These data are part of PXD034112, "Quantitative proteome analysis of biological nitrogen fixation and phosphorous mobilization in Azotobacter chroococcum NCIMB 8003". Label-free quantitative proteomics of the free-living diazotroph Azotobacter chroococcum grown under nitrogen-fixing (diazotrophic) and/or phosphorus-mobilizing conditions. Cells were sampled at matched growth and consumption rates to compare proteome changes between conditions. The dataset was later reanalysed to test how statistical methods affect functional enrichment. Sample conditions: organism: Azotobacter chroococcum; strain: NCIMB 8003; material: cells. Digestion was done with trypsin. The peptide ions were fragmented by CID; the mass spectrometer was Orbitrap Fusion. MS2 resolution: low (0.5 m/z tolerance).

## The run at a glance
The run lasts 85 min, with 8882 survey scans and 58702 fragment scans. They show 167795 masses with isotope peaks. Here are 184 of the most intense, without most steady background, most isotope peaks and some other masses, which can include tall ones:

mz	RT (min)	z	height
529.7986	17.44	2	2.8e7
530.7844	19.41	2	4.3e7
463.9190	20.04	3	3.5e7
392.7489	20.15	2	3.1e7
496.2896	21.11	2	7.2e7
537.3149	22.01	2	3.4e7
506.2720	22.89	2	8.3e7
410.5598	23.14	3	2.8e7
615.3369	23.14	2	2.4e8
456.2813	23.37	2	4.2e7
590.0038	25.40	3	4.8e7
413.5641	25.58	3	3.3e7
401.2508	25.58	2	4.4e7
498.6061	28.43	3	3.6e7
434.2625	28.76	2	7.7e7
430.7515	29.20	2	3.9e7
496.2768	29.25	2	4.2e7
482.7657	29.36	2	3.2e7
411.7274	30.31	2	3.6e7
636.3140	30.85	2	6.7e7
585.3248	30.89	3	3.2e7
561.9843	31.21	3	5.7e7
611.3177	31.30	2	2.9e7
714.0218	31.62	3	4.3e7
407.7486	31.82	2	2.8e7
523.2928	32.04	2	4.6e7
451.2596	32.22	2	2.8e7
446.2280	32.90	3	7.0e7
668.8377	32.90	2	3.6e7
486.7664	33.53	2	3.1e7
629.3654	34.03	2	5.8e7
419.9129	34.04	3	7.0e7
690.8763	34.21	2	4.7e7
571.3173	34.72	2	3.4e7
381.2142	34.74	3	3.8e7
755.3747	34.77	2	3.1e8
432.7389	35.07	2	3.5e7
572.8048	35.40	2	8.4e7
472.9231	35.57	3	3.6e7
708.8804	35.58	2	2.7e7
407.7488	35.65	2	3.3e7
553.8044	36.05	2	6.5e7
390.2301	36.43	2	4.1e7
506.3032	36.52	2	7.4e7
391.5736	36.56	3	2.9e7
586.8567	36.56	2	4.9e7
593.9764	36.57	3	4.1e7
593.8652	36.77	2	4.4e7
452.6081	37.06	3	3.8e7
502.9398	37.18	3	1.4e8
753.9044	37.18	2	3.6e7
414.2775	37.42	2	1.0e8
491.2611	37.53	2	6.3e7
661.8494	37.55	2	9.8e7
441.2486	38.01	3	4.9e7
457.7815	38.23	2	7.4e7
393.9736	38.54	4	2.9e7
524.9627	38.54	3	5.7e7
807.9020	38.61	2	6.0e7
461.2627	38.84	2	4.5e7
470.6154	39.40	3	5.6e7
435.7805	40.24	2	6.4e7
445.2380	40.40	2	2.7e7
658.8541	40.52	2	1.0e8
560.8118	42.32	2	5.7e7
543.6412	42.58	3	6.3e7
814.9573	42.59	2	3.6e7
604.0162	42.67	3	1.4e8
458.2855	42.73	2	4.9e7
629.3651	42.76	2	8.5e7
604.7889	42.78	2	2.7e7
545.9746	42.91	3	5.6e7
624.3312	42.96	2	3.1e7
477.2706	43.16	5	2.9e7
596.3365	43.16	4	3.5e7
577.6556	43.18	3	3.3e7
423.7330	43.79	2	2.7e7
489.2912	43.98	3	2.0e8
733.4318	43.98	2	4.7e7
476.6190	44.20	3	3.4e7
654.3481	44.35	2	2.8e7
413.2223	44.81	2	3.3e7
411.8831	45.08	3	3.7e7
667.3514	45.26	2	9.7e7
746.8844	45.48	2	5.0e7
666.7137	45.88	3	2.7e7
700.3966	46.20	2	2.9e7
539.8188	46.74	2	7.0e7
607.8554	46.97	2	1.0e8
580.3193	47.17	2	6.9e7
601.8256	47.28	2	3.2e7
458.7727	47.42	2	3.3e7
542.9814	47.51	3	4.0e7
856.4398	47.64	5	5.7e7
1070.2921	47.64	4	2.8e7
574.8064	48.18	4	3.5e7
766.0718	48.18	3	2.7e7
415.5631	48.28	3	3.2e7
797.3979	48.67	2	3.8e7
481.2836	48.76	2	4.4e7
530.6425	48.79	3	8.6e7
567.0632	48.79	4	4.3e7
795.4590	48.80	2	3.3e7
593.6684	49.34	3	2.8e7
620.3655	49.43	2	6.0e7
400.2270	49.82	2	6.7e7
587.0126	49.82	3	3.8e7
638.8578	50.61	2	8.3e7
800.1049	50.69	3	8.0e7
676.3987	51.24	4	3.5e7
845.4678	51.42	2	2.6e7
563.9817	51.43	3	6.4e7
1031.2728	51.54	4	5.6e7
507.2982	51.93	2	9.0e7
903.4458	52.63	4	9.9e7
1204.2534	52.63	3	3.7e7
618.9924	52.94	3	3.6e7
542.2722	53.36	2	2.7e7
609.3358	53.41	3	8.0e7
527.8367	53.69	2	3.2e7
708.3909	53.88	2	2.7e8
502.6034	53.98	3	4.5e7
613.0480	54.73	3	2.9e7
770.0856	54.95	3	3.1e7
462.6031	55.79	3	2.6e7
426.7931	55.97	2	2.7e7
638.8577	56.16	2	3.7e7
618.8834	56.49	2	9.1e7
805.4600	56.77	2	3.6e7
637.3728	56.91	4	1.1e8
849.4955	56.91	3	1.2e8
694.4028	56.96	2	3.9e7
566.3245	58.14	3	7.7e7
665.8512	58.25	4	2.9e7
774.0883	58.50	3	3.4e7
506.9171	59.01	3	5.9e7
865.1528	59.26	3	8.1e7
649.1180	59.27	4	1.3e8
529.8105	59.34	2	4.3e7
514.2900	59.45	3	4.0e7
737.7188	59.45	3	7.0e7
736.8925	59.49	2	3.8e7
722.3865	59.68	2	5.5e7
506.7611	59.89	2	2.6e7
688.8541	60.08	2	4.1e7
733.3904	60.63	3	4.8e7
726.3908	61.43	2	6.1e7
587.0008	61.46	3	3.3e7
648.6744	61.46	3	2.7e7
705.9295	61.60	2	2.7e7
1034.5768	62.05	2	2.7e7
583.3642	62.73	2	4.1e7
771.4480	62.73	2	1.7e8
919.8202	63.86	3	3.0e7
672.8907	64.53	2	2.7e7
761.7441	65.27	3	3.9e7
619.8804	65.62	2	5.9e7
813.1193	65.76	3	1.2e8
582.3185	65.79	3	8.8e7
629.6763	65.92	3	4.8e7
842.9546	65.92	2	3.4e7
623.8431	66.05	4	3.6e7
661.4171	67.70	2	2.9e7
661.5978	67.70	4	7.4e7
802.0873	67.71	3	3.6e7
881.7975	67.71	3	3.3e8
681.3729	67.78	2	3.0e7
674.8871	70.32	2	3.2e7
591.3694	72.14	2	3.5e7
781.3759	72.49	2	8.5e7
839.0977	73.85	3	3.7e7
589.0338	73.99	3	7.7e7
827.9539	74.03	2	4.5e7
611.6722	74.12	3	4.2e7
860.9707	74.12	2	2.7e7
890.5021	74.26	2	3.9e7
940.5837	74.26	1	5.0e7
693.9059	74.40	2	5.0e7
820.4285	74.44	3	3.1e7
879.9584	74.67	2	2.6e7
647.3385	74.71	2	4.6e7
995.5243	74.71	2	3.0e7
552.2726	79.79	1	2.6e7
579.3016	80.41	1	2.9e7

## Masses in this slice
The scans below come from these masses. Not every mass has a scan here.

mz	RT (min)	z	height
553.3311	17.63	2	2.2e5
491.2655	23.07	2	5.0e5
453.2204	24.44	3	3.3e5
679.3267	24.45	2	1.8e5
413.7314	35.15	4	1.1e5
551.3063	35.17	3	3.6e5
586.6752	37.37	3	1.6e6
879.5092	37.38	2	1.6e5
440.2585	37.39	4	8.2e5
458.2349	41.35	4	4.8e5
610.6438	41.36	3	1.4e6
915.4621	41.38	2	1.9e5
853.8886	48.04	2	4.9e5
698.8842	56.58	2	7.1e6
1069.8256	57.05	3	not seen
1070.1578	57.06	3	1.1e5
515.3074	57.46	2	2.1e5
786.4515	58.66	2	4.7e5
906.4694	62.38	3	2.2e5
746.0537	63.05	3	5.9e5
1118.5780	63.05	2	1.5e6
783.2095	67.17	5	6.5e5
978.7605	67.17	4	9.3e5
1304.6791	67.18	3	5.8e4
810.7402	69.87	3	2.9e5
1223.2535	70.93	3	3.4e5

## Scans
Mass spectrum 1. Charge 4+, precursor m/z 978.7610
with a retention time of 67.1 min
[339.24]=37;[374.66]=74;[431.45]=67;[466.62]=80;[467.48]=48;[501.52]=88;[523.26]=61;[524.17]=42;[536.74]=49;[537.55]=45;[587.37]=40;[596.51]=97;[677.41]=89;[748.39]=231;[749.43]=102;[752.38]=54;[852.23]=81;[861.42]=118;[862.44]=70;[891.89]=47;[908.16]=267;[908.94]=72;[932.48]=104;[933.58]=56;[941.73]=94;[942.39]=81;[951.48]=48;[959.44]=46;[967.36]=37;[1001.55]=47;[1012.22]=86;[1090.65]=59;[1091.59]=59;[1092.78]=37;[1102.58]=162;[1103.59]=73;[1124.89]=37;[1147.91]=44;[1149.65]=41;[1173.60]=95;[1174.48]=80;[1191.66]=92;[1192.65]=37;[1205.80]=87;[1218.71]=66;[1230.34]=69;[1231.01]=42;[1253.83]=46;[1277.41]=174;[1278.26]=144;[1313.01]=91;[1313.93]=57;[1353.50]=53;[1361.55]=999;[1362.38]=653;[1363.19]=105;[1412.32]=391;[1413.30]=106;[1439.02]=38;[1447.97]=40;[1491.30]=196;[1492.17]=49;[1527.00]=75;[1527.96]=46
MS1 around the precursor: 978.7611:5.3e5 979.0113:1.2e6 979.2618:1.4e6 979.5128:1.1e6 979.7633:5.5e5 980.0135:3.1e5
Assignments: y9+ (1102.58) | y10+ (1173.60) | y13++ (752.38) | y22++ (1277.41) | y22+++ (852.23) | y23++ (1313.01) | y24++ (1361.55) | y25+++ (941.73) | b6+ (523.26) | b8+ (677.41) | b8++ (339.24) | b9+ (748.39) | b10+ (861.42) | b10++ (431.45) | b11+ (932.48) | b13+ (1090.65) | b14+ (1191.66) | b14++ (596.51) | b12-H2O+ (1001.55) | b12-H2O++ (501.52) | y24+++ or b28-H2O+++ (908.16) | b9+ isotope (749.43) | b10+ isotope (862.44) | b11+ isotope (933.58) | y9+ isotope (1103.59) | y10+ isotope (1174.48) | b14+ isotope (1192.65)
ID: HSGLAGPGAIASATPAPVHEFVLLDSDKAPQNWSIDSR (very likely)

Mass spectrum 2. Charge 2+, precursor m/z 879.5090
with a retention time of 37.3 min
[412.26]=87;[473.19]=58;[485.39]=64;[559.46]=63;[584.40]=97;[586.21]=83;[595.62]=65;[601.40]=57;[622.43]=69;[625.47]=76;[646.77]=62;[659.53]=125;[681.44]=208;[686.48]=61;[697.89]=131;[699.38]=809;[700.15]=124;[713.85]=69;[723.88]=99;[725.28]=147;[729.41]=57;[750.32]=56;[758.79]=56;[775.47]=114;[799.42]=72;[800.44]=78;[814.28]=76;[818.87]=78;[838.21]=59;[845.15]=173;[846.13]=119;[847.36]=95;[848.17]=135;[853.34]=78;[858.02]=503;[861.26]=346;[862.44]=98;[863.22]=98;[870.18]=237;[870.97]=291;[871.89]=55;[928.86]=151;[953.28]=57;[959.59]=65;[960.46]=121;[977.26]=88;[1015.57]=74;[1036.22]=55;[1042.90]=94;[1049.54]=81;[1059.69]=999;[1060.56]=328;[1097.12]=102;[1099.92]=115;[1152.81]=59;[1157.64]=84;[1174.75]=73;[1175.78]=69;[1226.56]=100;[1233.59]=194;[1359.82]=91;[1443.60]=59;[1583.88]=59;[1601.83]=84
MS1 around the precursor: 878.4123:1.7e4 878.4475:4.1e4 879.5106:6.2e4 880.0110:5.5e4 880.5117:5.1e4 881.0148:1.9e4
Assignments: y6+ (659.53) | y10+ (1059.69) | y11+ (1174.75) | y13+ (1359.82) | b5+ (584.40) | b6+ (699.38) | b7+ (800.44) | b10+ (1099.92) | b15+ (1583.88) | y11-NH3+ (1157.64) | b6-H2O+ (681.44) | y10+ isotope (1060.56)
ID: IREGKDTISVTGNVLR (near certain)

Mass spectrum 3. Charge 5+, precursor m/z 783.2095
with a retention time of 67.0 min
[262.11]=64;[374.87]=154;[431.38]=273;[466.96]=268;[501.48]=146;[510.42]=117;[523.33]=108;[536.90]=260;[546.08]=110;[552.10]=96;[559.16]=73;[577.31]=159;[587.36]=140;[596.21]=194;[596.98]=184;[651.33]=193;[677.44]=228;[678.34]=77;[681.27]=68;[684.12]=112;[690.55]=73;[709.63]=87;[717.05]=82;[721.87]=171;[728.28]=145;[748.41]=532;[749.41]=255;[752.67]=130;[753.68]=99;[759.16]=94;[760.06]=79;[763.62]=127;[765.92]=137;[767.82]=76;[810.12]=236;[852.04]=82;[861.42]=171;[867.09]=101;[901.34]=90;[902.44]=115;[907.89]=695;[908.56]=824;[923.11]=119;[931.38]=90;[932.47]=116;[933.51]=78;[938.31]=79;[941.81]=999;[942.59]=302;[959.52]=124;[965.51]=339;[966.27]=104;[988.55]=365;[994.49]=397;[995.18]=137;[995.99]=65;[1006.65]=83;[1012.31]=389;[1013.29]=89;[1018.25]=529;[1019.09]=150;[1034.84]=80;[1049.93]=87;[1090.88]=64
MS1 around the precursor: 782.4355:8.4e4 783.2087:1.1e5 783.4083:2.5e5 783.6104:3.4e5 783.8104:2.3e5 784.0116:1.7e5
Same neutral mass as scan 1, at another charge and at about the same time. Recurring here: scan 1's b6+, b8+, b9+, b10+, b10++, b11+, y22+++ and y25+++.
Assignments: y5+ (577.31) | y14++ (810.12) | y16++ (923.11) | y22+++ (852.04) | y24+++ (907.89) | y25+++ (941.81) | y26+++ (965.51) | y27+++ (994.49) | y28+++ (1018.25) | b6+ (523.33) | b8+ (677.44) | b9+ (748.41) | b9++ (374.87) | b10+ (861.42) | b10++ (431.38) | b11+ (932.47) | b11++ (466.96) | b12++ (510.42) | b13++ (546.08) | b22++ (1034.84) | y10++ or b14-H2O++ (587.36) | y11++ or b21-H2O+++ (651.33) | b8+ isotope (678.34) | b9+ isotope (749.41) | b11+ isotope (933.51)
ID: HSGLAGPGAIASATPAPVHEFVLLDSDKAPQNWSIDSR (near certain)

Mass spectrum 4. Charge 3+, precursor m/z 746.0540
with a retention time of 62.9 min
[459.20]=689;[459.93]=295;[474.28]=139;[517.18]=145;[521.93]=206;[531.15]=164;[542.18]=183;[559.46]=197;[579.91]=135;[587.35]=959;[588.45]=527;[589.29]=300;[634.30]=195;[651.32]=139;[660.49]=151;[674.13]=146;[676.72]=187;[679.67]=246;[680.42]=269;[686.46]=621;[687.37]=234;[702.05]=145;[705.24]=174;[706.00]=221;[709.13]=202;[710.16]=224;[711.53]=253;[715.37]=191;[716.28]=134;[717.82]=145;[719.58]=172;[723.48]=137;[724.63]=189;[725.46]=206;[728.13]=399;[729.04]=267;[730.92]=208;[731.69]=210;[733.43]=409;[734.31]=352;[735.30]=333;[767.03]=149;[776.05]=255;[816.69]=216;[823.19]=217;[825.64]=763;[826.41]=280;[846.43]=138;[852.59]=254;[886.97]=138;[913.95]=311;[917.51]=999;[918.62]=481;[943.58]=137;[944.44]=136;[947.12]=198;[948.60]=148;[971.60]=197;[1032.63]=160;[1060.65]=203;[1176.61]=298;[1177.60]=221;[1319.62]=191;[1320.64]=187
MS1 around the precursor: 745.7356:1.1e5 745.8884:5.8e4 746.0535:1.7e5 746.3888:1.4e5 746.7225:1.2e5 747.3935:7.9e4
Assignments: y7+ (705.24) | y9+ (917.51) | y9++ (459.20) | y10+ (1032.63) | y12+ (1176.61) | y15++ (776.05) | y16++ (825.64) | b6+ (587.35) | b7+ (686.46) | b8+ (846.43) | b10+ (1060.65) | b11++ (559.46) | b13+ (1319.62) | b13++ (660.49) | b14++ (709.13) | b17++ (852.59) | b7+ isotope (687.37) | y9+ isotope (918.62) | y12+ isotope (1177.60) | b13+ isotope (1320.64)
ID: IYGPGVVC[+57.0215]TIGSDPDTAATLTK (very likely)

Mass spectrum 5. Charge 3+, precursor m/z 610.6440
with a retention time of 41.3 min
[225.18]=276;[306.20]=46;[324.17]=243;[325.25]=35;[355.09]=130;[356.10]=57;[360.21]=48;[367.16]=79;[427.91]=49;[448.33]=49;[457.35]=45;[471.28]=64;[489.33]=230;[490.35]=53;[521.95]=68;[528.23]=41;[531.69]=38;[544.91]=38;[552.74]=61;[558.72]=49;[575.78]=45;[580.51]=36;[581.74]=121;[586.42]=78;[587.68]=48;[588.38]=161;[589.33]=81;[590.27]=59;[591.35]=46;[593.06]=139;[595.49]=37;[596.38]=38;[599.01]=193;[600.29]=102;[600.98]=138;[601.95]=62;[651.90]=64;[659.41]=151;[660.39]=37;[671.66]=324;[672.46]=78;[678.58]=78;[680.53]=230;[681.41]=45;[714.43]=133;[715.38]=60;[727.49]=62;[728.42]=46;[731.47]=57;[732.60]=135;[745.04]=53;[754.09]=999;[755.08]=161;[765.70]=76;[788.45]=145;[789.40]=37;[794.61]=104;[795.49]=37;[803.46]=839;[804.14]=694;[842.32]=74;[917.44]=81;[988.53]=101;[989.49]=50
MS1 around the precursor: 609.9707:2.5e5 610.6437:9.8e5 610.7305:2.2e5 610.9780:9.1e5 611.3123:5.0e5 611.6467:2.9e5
Assignments: y3+ (360.21) | y4+ (489.33) | y5+ (588.38) | y6+ (659.41) | y7+ (788.45) | y8+ (917.44) | y9+ (988.53) | y11++ (651.90) | y12++ (680.53) | y13++ (754.09) | y14++ (803.46) | y15+++ (581.74) | b2+ (225.18) | b3+ (324.17) | b5+ (528.23) | b6+ (714.43) | b8++ (457.35) | b9++ (521.95) | b10++ (586.42) | b12++ (671.66) | y14-H2O++ (794.61) | b3-H2O+ (306.20) | y4+ isotope (490.35) | y5+ isotope (589.33) | y6+ isotope (660.39) | b6+ isotope (715.38) | y7+ isotope (789.40) | y9+ isotope (989.49)
ID: SHVFGWKAEEAVENAR (near certain)

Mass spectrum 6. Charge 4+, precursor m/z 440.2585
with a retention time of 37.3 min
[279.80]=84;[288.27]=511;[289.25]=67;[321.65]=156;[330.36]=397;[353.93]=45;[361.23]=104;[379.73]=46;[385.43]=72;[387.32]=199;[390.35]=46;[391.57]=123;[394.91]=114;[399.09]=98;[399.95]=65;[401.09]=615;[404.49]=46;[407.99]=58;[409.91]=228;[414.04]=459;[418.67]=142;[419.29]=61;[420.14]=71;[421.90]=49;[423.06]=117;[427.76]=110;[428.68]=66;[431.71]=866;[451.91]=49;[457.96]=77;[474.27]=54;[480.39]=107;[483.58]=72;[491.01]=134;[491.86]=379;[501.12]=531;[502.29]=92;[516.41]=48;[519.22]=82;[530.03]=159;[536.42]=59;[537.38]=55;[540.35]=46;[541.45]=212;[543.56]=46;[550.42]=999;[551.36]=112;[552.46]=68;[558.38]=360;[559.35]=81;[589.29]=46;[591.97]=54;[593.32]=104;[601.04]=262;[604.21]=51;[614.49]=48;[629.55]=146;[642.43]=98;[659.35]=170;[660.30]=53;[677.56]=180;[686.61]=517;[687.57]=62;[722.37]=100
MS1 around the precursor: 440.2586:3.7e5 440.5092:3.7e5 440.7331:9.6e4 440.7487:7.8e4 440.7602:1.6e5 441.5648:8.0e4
Assignments: y2+ (288.27) | y3+ (387.32) | y5+ (558.38) | y5++ (279.80) | y6+ (659.35) | y6++ (330.36) | b9++ (501.12) | b10++ (550.42) | b11++ (601.04) | b12++ (629.55) | b13++ (686.61) | y5-H2O+ (540.35) | y6-NH3+ (642.43) | b9-H2O++ (491.86) | b13-H2O++ (677.56) | b11+++ or b7++ (401.09) | y5+ isotope (559.35) | y6+ isotope (660.30)
ID: IREGKDTISVTGNVLR (near certain)

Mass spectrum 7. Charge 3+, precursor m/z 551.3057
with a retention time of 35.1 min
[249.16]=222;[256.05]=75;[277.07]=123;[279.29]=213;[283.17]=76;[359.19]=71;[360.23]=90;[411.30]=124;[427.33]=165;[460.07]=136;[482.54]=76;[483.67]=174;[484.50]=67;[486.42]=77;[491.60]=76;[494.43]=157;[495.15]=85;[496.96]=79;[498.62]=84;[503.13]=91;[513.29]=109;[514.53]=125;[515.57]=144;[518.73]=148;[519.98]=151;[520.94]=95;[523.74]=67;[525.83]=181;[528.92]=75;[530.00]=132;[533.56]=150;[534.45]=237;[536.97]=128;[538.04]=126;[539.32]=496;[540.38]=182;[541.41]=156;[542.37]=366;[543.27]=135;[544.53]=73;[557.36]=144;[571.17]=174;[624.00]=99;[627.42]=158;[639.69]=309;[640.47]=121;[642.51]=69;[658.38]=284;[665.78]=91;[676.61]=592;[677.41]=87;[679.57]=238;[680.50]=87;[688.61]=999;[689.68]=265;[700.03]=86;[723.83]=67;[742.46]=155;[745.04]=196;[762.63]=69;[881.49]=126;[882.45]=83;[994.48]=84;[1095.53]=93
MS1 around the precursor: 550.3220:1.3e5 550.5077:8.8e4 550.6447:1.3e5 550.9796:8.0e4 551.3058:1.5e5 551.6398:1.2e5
Assignments: y5+ (557.36) | y5++ (279.29) | y6+ (658.38) | y11++ (624.00) | y12++ (688.61) | b2+ (277.07) | b7+ (881.49) | b8+ (994.48) | b9+ (1095.53) | a2+ (249.16) | y5-H2O+ or b9-H2O++ (539.32) | b7+ isotope (882.45)
ID: YLEDRGFITPGKQK (near certain)

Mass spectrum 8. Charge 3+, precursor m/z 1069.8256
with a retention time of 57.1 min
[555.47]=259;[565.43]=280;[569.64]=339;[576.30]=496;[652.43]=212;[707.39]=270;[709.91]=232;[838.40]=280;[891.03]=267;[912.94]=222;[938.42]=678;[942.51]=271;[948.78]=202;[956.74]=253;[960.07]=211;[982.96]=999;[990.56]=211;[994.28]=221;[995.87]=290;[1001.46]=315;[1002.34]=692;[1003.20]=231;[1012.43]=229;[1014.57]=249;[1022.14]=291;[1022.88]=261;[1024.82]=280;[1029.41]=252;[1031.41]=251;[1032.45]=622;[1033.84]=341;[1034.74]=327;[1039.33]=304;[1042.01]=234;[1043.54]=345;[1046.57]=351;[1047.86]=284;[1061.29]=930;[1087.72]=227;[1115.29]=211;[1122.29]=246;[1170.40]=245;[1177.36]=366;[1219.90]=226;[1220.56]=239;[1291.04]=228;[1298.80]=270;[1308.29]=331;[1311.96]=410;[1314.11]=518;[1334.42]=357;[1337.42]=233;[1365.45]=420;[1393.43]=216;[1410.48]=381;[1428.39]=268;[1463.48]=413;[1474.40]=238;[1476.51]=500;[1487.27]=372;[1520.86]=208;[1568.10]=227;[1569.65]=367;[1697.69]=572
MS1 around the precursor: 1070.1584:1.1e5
Assignments: y6+ (576.30) | y7+ (707.39) | y8+ (838.40) | y9+ (1001.46) | y16++ (912.94) | y21++ (1177.36) | y23++ (1311.96) | b16++ (938.42)
ID: EKVIDRNGNEVEQESFNSMYMMADSGAR (very likely)

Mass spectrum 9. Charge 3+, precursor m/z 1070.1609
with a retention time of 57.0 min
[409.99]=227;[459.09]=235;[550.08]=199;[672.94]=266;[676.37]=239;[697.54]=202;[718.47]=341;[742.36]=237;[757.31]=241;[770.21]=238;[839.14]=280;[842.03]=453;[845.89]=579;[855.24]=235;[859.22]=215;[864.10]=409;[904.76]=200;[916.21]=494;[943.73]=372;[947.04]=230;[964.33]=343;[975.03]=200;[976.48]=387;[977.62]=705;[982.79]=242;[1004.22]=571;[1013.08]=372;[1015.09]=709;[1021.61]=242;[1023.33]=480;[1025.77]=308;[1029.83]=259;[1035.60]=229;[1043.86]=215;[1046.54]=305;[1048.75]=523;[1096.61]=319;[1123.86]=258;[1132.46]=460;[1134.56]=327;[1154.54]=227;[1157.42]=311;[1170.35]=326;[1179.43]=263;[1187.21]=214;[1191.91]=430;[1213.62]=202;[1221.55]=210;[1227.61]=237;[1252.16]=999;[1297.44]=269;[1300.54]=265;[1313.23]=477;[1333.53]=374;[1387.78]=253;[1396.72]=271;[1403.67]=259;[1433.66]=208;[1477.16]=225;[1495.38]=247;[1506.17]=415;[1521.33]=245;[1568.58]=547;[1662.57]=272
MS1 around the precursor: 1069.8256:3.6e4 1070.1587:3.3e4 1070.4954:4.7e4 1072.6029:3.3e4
Assignments: y10+ (1132.46) | y12+ (1333.53) | y17++ (977.62) | b18-H2O++ or b18-NH3++ (1029.83)
ID: EKVIDRNGNEVEQESFNSMYMMADSGAR isolated at M+1 (long shot)

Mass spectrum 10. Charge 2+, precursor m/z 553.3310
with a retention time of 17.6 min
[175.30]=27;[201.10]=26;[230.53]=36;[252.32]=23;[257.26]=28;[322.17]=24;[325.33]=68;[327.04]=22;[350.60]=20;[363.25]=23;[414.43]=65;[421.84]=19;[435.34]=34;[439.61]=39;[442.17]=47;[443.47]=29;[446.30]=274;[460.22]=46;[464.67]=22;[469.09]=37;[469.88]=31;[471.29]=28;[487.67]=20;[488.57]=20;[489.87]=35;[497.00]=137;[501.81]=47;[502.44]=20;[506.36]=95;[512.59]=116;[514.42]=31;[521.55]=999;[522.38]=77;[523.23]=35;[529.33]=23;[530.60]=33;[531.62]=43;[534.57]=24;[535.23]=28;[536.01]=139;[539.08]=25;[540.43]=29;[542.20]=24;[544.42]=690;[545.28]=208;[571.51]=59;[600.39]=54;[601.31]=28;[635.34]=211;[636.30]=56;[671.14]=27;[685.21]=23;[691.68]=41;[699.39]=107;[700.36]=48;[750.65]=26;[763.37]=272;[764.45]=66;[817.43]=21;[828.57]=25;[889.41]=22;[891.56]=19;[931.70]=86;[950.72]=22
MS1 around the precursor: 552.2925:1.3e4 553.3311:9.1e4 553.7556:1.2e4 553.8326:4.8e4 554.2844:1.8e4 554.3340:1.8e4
Assignments: y1+ (175.30) | y2+ (322.17) | y3+ (435.34) | y4+ (506.36) | y5+ (635.34) | y6+ (763.37) | y7+ (891.56) | y7++ (446.30) | y8++ (497.00) | b4+ (471.29) | b5+ (600.39) | b8+ (931.70) | b3-H2O+ (325.33) | p-H2O++ (544.42) | b5+ isotope (601.31) | y5+ isotope (636.30) | y6+ isotope (764.45)
ID: LTKKEALM[+15.9949]R (near certain)

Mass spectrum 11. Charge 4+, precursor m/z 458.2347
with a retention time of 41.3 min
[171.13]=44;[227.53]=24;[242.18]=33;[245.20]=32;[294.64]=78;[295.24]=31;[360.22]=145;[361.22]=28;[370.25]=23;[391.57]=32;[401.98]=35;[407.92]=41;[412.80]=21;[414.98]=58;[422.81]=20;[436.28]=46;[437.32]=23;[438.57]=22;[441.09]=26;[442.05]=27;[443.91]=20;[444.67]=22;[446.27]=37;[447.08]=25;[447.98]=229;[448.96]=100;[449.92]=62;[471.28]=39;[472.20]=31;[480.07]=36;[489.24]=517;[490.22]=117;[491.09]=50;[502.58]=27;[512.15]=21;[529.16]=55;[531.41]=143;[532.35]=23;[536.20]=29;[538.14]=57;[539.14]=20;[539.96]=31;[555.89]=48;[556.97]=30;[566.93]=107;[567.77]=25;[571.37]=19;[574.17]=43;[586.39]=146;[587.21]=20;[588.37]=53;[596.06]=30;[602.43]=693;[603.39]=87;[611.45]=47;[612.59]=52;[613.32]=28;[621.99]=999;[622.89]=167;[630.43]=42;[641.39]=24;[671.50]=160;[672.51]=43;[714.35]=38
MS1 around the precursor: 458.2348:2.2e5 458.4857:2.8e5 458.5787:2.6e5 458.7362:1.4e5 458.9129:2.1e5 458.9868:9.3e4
Same neutral mass as scan 5, in a different charge state and at about the same time. Recurring here: scan 5's b6+, b10++, y3+, y4+ and y5+.
Assignments: y3+ (360.22) | y4+ (489.24) | y5+ (588.37) | b6+ (714.35) | b10++ (586.39) | b11++ (621.99) | b12++ or y12-H2O++ (671.50) | y3+ isotope (361.22) | y4+ isotope (490.22)
ID: SHVFGWKAEEAVENAR (near certain)

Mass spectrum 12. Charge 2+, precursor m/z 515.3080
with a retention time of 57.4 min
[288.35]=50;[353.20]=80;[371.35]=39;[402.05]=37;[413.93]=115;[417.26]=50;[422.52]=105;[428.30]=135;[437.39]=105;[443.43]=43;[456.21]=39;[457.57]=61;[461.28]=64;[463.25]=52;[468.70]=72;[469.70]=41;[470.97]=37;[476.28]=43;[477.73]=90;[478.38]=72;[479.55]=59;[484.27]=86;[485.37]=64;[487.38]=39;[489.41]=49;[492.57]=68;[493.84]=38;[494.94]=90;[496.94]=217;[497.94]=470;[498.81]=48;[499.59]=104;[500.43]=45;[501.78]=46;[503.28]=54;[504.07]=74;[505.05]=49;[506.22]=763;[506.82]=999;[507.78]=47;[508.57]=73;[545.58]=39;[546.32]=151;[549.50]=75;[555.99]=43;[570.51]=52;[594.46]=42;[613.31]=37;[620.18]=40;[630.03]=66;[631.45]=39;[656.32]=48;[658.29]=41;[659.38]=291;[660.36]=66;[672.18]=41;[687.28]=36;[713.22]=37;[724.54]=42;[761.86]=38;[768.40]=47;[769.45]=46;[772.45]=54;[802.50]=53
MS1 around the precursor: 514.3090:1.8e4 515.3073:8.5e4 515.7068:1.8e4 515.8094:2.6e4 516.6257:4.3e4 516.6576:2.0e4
Assignments: y2+ (288.35) | y3+ (417.26) | y4+ (546.32) | y5+ (659.38) | y6+ (772.45) | y7++ (437.39) | b4+ (371.35) | b5+ (484.27) | b6+ (613.31) | b4-H2O+ (353.20) | p-H2O++ (506.22) | y5+ isotope (660.36)
ID: VGTLLEELR (near certain)

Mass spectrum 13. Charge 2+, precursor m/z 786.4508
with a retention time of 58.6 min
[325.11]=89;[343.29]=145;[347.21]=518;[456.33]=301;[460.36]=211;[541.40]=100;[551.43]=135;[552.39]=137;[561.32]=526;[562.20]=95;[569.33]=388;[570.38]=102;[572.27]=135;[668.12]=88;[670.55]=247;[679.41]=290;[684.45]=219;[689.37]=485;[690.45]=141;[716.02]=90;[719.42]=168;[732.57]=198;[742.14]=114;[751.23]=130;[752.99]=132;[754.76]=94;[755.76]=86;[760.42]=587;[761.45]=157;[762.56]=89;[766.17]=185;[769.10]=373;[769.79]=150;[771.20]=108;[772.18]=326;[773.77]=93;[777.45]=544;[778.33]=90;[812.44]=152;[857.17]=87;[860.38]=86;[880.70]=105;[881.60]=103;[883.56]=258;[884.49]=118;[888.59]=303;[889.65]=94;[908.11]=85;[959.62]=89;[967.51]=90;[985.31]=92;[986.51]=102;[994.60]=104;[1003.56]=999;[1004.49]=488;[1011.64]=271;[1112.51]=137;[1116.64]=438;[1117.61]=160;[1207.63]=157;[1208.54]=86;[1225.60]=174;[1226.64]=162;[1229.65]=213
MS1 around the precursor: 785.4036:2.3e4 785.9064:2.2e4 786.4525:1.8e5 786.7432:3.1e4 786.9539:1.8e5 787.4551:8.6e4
Assignments: y3+ (347.21) | y4+ (460.36) | y5+ (561.32) | y6+ (689.37) | y7+ (760.42) | y8+ (888.59) | y9+ (1003.56) | y10+ (1116.64) | y11+ (1229.65) | y12++ (679.41) | b3+ (343.29) | b4+ (456.33) | b5+ (569.33) | b6+ (684.45) | b7+ (812.44) | b8+ (883.56) | b9+ (1011.64) | b10+ (1112.51) | b11+ (1225.60) | y9-NH3+ (986.51) | b5-H2O+ (551.43) | b5-NH3+ (552.39) | b9-NH3+ (994.60) | b11-H2O+ (1207.63) | a5+ (541.40) | p-H2O++ (777.45) | y5+ isotope (562.20) | b5+ isotope (570.38) | y6+ isotope (690.45) | y7+ isotope (761.45) | b8+ isotope (884.49) | y8+ isotope (889.65) | y9+ isotope (1004.49) | y10+ isotope (1117.61) | b11-H2O+ isotope (1208.54) | b11+ isotope (1226.64)
ID: LTQLLDQAQTLTAR (near certain)

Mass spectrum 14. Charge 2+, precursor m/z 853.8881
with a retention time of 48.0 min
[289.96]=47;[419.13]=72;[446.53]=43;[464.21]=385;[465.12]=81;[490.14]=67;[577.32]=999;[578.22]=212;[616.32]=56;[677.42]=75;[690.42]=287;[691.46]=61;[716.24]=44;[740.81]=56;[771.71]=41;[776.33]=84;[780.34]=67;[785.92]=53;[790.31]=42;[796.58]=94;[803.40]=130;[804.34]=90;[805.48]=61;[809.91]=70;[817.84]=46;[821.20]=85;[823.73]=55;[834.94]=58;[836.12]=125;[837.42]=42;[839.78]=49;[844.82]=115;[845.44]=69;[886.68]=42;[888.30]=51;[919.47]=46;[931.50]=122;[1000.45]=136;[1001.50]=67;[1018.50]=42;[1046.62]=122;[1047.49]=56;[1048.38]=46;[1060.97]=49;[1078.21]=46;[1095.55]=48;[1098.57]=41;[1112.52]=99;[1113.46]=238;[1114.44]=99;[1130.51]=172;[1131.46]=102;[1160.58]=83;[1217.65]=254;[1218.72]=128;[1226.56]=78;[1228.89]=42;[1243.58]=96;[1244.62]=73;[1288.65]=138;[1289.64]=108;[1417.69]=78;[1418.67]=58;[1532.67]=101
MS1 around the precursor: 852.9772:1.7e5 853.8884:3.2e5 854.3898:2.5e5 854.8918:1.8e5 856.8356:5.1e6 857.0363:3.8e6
Assignments: y3+ (464.21) | y4+ (577.32) | y5+ (690.42) | y6+ (803.40) | y7+ (931.50) | y8+ (1046.62) | y9+ (1160.58) | y10+ (1217.65) | y11+ (1288.65) | y12+ (1417.69) | b2+ (289.96) | b3+ (419.13) | b4+ (490.14) | b7+ (776.33) | b10+ (1130.51) | b11+ (1243.58) | b13+ (1532.67) | b9-NH3+ (1000.45) | b10-H2O+ (1112.52) | b10-NH3+ (1113.46) | b11-NH3+ (1226.56) | p-H2O++ (844.82) | y3+ isotope (465.12) | y4+ isotope (578.22) | y5+ isotope (691.46) | b9-NH3+ isotope (1001.50) | y8+ isotope (1047.49) | b10-NH3+ isotope (1114.44) | b10+ isotope (1131.46) | y10+ isotope (1218.72) | b11+ isotope (1244.62) | y11+ isotope (1289.64) | y12+ isotope (1418.67)
ID: C[+57.0215]EEAGNDQLILC[+57.0215]ER (near certain)

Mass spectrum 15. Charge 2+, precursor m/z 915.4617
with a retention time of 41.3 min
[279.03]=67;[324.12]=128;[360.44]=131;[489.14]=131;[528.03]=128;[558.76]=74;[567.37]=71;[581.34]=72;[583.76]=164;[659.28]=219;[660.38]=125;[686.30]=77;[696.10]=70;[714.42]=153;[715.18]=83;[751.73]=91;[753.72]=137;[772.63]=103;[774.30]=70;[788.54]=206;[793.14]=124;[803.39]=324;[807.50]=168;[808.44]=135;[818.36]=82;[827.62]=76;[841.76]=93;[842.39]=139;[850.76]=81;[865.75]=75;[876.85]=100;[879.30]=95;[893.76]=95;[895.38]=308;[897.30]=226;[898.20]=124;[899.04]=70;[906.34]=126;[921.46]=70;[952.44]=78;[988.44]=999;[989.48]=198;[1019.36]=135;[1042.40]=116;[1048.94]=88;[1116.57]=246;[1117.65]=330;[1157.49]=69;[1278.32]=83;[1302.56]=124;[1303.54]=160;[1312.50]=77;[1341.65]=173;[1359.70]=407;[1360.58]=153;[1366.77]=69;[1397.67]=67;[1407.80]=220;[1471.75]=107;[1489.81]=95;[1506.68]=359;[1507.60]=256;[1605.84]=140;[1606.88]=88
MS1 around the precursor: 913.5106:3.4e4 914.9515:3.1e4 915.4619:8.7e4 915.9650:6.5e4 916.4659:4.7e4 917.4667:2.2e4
Same neutral mass as scan 5, in a different charge state and at about the same time. Recurring here: scan 5's b3+, b6+, y4+, y6+, y7+, y9+ and y14++.
Assignments: y4+ (489.14) | y6+ (659.28) | y7+ (788.54) | y9+ (988.44) | y10+ (1116.57) | y10++ (558.76) | y11+ (1302.56) | y12+ (1359.70) | y13+ (1506.68) | y14+ (1605.84) | y14++ (803.39) | b3+ (324.12) | b6+ (714.42) | b7+ (842.39) | b9+ (1042.40) | b12+ (1341.65) | b8-H2O+ (895.38) | a6+ (686.30) | p-H2O++ (906.34) | y6+ isotope (660.38) | y9+ isotope (989.48) | y12+ isotope (1360.58) | y13+ isotope (1507.60) | y14+ isotope (1606.88)
ID: SHVFGWKAEEAVENAR (near certain)

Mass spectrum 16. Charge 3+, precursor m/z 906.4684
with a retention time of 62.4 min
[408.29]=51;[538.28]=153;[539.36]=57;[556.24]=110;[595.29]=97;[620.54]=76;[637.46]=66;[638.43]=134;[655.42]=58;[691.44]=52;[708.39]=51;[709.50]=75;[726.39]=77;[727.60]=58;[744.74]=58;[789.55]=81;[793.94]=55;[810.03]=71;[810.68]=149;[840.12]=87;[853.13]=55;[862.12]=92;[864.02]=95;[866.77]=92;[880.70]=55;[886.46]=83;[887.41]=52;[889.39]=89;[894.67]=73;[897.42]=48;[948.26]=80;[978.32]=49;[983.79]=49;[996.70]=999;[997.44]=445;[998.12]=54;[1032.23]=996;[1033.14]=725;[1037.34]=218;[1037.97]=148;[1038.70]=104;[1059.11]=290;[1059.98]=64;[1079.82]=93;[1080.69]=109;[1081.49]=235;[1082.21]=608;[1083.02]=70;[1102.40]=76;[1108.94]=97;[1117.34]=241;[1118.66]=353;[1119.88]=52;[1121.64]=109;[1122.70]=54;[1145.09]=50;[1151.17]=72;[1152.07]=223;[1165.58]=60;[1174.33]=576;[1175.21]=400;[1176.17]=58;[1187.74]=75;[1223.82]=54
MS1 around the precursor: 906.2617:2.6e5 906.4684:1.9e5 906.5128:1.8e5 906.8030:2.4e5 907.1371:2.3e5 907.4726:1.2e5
Assignments: y13++ (789.55) | y16++ (948.26) | y17++ (996.70) | y18++ (1032.23) | y20++ (1117.34) | y21++ (1174.33) | y22++ (1223.82) | b6+ (556.24) | b7+ (655.42) | b8+ (726.39) | b6-H2O+ (538.28) | b7-H2O+ (637.46) | b7-NH3+ (638.43) | b8-H2O+ (708.39) | y19++ or y9-H2O+ (1081.49)
ID: GITVNAVAPGFIDTDM[+15.9949]TRELPEAQR (very likely)

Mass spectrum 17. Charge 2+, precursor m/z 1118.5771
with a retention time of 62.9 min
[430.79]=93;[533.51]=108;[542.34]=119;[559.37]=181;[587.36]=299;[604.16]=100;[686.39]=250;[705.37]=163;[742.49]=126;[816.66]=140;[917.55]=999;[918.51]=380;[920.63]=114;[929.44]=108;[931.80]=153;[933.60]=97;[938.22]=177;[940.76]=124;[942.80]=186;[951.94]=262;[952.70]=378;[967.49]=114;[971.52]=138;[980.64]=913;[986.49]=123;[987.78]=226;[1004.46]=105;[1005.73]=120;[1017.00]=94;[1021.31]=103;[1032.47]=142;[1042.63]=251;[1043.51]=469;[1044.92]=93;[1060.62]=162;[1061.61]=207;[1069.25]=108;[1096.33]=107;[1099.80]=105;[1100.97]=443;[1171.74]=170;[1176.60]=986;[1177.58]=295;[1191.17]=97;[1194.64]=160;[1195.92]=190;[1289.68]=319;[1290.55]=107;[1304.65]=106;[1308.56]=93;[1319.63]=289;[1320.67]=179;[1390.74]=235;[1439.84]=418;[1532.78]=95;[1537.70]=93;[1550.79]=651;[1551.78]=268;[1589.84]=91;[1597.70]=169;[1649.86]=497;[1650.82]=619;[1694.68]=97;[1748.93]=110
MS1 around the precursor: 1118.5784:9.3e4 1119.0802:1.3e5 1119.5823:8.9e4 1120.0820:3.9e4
The same neutral mass as scan 4, in a different charge state and at about the same time. Recurring here: that scan's b6+, b7+, b10+, b13+, y7+, y9+, y10+ and y12+.
Assignments: y5+ (533.51) | y7+ (705.37) | y9+ (917.55) | y10+ (1032.47) | y12+ (1176.60) | y13+ (1289.68) | y14+ (1390.74) | y15+ (1550.79) | y16+ (1649.86) | y17+ (1748.93) | y19++ (951.94) | y20++ (980.64) | b6+ (587.36) | b7+ (686.39) | b10+ (1060.62) | b13+ (1319.63) | y15-H2O+ (1532.78) | b9-H2O+ (929.44) | b10-H2O+ (1042.63) | a6+ (559.37) | y9+ isotope (918.51) | y12+ isotope (1177.58) | y13+ isotope (1290.55) | b13+ isotope (1320.67) | y15+ isotope (1551.78) | y16+ isotope (1650.82)
ID: IYGPGVVC[+57.0215]TIGSDPDTAATLTK (near certain)

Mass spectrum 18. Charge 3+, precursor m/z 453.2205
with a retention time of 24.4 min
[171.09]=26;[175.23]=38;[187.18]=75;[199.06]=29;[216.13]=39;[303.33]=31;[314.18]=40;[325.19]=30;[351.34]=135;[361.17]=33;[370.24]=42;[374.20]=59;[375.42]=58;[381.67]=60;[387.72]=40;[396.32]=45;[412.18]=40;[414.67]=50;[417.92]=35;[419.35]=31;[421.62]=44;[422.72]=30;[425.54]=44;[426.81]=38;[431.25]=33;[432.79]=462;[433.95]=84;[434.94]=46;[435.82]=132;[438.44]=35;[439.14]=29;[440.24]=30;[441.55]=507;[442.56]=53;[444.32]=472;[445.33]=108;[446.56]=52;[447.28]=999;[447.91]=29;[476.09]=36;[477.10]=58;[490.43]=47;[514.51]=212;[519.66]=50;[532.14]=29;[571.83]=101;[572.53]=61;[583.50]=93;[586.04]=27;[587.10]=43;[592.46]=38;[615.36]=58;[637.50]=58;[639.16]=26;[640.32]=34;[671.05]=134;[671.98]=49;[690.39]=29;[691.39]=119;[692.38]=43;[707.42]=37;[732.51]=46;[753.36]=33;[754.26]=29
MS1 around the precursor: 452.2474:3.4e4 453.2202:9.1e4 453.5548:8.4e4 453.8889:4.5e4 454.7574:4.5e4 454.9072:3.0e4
Assignments: y1+ (175.23) | y3+ (440.24) | y5++ (351.34) | y6++ (432.79) | y7++ (514.51) | y8++ (571.83) | b2+ (216.13) | b9-H2O++ (583.50) | p-H2O+++ (447.28)
ID: QSDYYNFHKR (near certain)

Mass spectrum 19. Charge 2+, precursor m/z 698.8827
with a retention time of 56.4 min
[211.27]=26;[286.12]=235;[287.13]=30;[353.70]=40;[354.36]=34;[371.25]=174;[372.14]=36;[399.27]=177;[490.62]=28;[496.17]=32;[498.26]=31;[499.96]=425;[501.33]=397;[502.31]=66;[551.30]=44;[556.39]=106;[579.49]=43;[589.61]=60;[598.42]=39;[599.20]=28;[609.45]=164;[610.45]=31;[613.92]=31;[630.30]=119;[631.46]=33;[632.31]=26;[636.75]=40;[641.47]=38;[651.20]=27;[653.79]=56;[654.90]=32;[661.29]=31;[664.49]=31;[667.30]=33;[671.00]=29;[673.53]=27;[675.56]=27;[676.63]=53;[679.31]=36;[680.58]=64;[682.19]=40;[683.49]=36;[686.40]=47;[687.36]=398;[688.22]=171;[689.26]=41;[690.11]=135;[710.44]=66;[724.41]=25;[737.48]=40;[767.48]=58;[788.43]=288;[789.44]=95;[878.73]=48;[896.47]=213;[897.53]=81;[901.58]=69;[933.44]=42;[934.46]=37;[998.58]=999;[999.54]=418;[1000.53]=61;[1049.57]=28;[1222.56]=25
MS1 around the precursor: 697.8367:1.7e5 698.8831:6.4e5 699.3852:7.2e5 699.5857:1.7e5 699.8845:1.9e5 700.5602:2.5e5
Assignments: y4+ (501.33) | y5+ (630.30) | y6+ (687.36) | y7+ (788.43) | y8+ (901.58) | y9+ (998.58) | y9++ (499.96) | y10++ (556.39) | y11++ (613.92) | b3+ (286.12) | b4+ (399.27) | b5+ (496.17) | b6+ (609.45) | b7+ (710.44) | b8+ (767.48) | b9+ (896.47) | b12+ (1222.56) | a4+ (371.25) | p-H2O++ (690.11) | y4+ isotope (502.31) | b6+ isotope (610.45) | y5+ isotope (631.46) | y6+ isotope (688.22) | y7+ isotope (789.44) | b9+ isotope (897.53) | y9+ isotope (999.54)
ID: GLDLPITGEPTQR (near certain)

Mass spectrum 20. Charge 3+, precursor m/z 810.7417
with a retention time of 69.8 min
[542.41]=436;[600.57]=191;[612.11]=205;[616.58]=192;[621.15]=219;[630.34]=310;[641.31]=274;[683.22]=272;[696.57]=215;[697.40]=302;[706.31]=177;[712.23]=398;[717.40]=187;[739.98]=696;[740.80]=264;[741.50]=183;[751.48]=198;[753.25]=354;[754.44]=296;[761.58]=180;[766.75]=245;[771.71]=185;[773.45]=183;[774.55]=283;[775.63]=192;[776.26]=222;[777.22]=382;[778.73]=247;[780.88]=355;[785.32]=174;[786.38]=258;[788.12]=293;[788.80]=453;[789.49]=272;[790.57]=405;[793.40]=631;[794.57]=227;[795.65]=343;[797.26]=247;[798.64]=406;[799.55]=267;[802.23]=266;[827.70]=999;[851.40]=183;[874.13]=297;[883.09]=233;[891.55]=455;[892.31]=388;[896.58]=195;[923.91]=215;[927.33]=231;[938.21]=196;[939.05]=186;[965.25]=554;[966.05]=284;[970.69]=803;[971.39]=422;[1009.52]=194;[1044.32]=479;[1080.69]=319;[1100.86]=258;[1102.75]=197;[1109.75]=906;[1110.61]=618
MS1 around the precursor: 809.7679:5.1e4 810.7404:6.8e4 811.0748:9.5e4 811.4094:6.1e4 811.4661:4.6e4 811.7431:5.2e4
Assignments: y11++ (697.40) | y13++ (827.70) | y14++ (891.55) | y16++ (970.69) | y17++ (1044.32) | y18++ (1109.75) | b7+ (777.22) | b11++ (641.31)
ID: IVMFSAQPYDERSFDEVLQR (very likely)

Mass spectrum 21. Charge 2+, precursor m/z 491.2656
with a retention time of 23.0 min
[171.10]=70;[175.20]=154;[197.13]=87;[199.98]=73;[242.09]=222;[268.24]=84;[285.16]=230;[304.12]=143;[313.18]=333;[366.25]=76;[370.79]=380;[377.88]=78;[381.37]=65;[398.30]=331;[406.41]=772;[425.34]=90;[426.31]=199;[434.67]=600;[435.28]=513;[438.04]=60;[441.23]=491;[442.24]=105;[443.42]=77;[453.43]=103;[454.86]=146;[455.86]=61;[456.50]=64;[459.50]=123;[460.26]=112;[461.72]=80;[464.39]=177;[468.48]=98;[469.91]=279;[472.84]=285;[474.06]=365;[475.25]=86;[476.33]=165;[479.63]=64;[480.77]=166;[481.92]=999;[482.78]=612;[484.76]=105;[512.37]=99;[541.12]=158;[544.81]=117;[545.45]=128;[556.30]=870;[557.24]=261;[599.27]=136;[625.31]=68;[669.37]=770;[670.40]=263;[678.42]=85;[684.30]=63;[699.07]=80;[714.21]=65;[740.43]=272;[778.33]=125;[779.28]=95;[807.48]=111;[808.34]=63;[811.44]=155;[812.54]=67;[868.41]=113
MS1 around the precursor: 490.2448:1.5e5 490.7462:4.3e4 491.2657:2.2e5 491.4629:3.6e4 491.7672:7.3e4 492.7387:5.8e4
Assignments: y1+ (175.20) | y2+ (304.12) | y3+ (441.23) | y4+ (556.30) | y5+ (669.37) | y6+ (740.43) | y6++ (370.79) | y7+ (811.44) | y7++ (406.41) | y8+ (868.41) | y8++ (434.67) | b2+ (171.10) | b3+ (242.09) | b4+ (313.18) | b5+ (426.31) | b7+ (678.42) | b8+ (807.48) | y3+ isotope (442.24) | y4+ isotope (557.24) | y5+ isotope (670.40) | b8+ isotope (808.34) | y7+ isotope (812.54)
ID: LGAAIDHER (toss-up); LGAALDHER (toss-up)
The sequence fits with Ile and with Leu.

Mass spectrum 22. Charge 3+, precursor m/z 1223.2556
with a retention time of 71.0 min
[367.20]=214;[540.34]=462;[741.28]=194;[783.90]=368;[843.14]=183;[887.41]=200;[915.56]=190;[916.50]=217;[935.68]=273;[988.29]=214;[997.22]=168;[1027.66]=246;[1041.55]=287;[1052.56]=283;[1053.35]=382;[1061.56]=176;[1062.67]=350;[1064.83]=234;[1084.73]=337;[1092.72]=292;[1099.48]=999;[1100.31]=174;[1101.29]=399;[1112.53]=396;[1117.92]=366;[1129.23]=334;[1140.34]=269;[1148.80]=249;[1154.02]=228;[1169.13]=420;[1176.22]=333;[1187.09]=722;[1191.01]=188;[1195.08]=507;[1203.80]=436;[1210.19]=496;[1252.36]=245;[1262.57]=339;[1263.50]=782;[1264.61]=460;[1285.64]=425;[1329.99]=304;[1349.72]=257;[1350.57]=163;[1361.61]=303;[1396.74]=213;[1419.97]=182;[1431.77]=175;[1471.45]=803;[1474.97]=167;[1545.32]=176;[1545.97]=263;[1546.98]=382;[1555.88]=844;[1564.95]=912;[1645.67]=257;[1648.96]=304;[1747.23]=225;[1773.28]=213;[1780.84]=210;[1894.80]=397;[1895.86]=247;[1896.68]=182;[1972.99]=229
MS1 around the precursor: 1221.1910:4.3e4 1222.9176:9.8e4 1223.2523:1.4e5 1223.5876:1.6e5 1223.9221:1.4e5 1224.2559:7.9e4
Assignments: y5+ (540.34) | y10+ (1099.48) | y11+ (1262.57) | y12+ (1361.61) | y14+ (1545.97) | y16++ (887.41) | y26++ (1471.45) | y28+++ (1084.73) | b10+ (1252.36) | b15+ (1780.84) | b20++ (1154.02) | b21++ (1203.80) | b27++ (1564.95) | b31++ (1747.23) | y19-H2O++ (1041.55) | b27-H2O++ (1555.88) | y25+++ or y17-H2O++ (935.68) | y10+ isotope (1100.31)
ID: EGN[+0.9840]DFYHEMKDSNVLDKVALVYGQMNEPPGNR (long shot); EGNDFYHEMKDSNVLDKVALVYGQMNEPPGNR isolated at M+1 (long shot); EGNDFYHEMKDSN[+0.9840]VLDKVALVYGQMNEPPGNR (long shot); EGNDFYHEMKDSNVLDKVALVYGQMN[+0.9840]EPPGNR (long shot)
Either deamidation, or the instrument picked a heavier isotope.

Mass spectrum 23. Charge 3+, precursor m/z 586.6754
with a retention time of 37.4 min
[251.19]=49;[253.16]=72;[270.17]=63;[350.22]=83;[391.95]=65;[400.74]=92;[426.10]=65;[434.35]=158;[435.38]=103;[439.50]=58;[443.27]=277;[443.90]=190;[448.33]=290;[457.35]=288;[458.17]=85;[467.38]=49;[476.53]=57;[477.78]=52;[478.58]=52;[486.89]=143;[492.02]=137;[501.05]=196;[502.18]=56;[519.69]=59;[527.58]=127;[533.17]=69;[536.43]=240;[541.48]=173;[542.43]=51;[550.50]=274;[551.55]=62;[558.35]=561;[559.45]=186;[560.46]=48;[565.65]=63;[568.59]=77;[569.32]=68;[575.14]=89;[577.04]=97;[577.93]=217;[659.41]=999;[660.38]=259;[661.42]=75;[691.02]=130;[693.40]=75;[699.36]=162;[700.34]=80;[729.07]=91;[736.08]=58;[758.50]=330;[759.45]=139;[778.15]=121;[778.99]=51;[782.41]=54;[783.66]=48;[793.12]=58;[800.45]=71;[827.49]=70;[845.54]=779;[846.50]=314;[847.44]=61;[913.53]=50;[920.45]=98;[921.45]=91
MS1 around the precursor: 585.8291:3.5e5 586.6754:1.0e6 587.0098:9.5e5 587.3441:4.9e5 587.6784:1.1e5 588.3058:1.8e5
The same neutral mass as scan 6, in a different charge state and at about the same time. The peaks in common include that scan's b9++, b10++, y5+ and y6+.
Assignments: y4++ (251.19) | y5+ (558.35) | y6+ (659.41) | y7+ (758.50) | y8+ (845.54) | b6+ (699.36) | b6++ (350.22) | b7+ (800.45) | b7++ (400.74) | b8+ (913.53) | b8++ (457.35) | b9++ (501.05) | b10++ (550.50) | y8-H2O+ (827.49) | b2-NH3+ (253.16) | b7-H2O+ (782.41) | b9-H2O++ (492.02) | b10-H2O++ (541.48) | y5+ isotope (559.45) | y6+ isotope (660.38) | b6+ isotope (700.34) | y7+ isotope (759.45) | y8+ isotope (846.50)
ID: IREGKDTISVTGNVLR (near certain)

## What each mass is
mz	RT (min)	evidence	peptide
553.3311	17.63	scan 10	LTKKEALM[+15.9949]R
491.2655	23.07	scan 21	LGAAIDHER (I or L uncertain)
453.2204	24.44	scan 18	QSDYYNFHKR
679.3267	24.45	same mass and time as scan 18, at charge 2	QSDYYNFHKR
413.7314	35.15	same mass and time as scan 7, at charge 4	YLEDRGFITPGKQK
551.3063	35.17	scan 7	YLEDRGFITPGKQK
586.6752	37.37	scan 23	IREGKDTISVTGNVLR
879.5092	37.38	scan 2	IREGKDTISVTGNVLR
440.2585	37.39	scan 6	IREGKDTISVTGNVLR
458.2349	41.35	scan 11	SHVFGWKAEEAVENAR
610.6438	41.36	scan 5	SHVFGWKAEEAVENAR
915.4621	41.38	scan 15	SHVFGWKAEEAVENAR
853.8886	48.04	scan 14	C[+57.0215]EEAGNDQLILC[+57.0215]ER
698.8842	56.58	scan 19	GLDLPITGEPTQR
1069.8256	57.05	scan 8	EKVIDRNGNEVEQESFNSMYMMADSGAR
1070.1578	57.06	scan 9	EKVIDRNGNEVEQESFNSMYMMADSGAR isolated at M+1 (only a guess)
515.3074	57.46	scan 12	VGTLLEELR
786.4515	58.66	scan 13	LTQLLDQAQTLTAR
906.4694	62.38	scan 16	GITVNAVAPGFIDTDM[+15.9949]TRELPEAQR
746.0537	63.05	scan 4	IYGPGVVC[+57.0215]TIGSDPDTAATLTK
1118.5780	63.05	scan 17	IYGPGVVC[+57.0215]TIGSDPDTAATLTK
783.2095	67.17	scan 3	HSGLAGPGAIASATPAPVHEFVLLDSDKAPQNWSIDSR
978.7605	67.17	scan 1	HSGLAGPGAIASATPAPVHEFVLLDSDKAPQNWSIDSR
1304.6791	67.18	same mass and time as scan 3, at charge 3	HSGLAGPGAIASATPAPVHEFVLLDSDKAPQNWSIDSR
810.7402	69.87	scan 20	IVMFSAQPYDERSFDEVLQR
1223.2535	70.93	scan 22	EGN[+0.9840]DFYHEMKDSNVLDKVALVYGQMNEPPGNR (uncertain)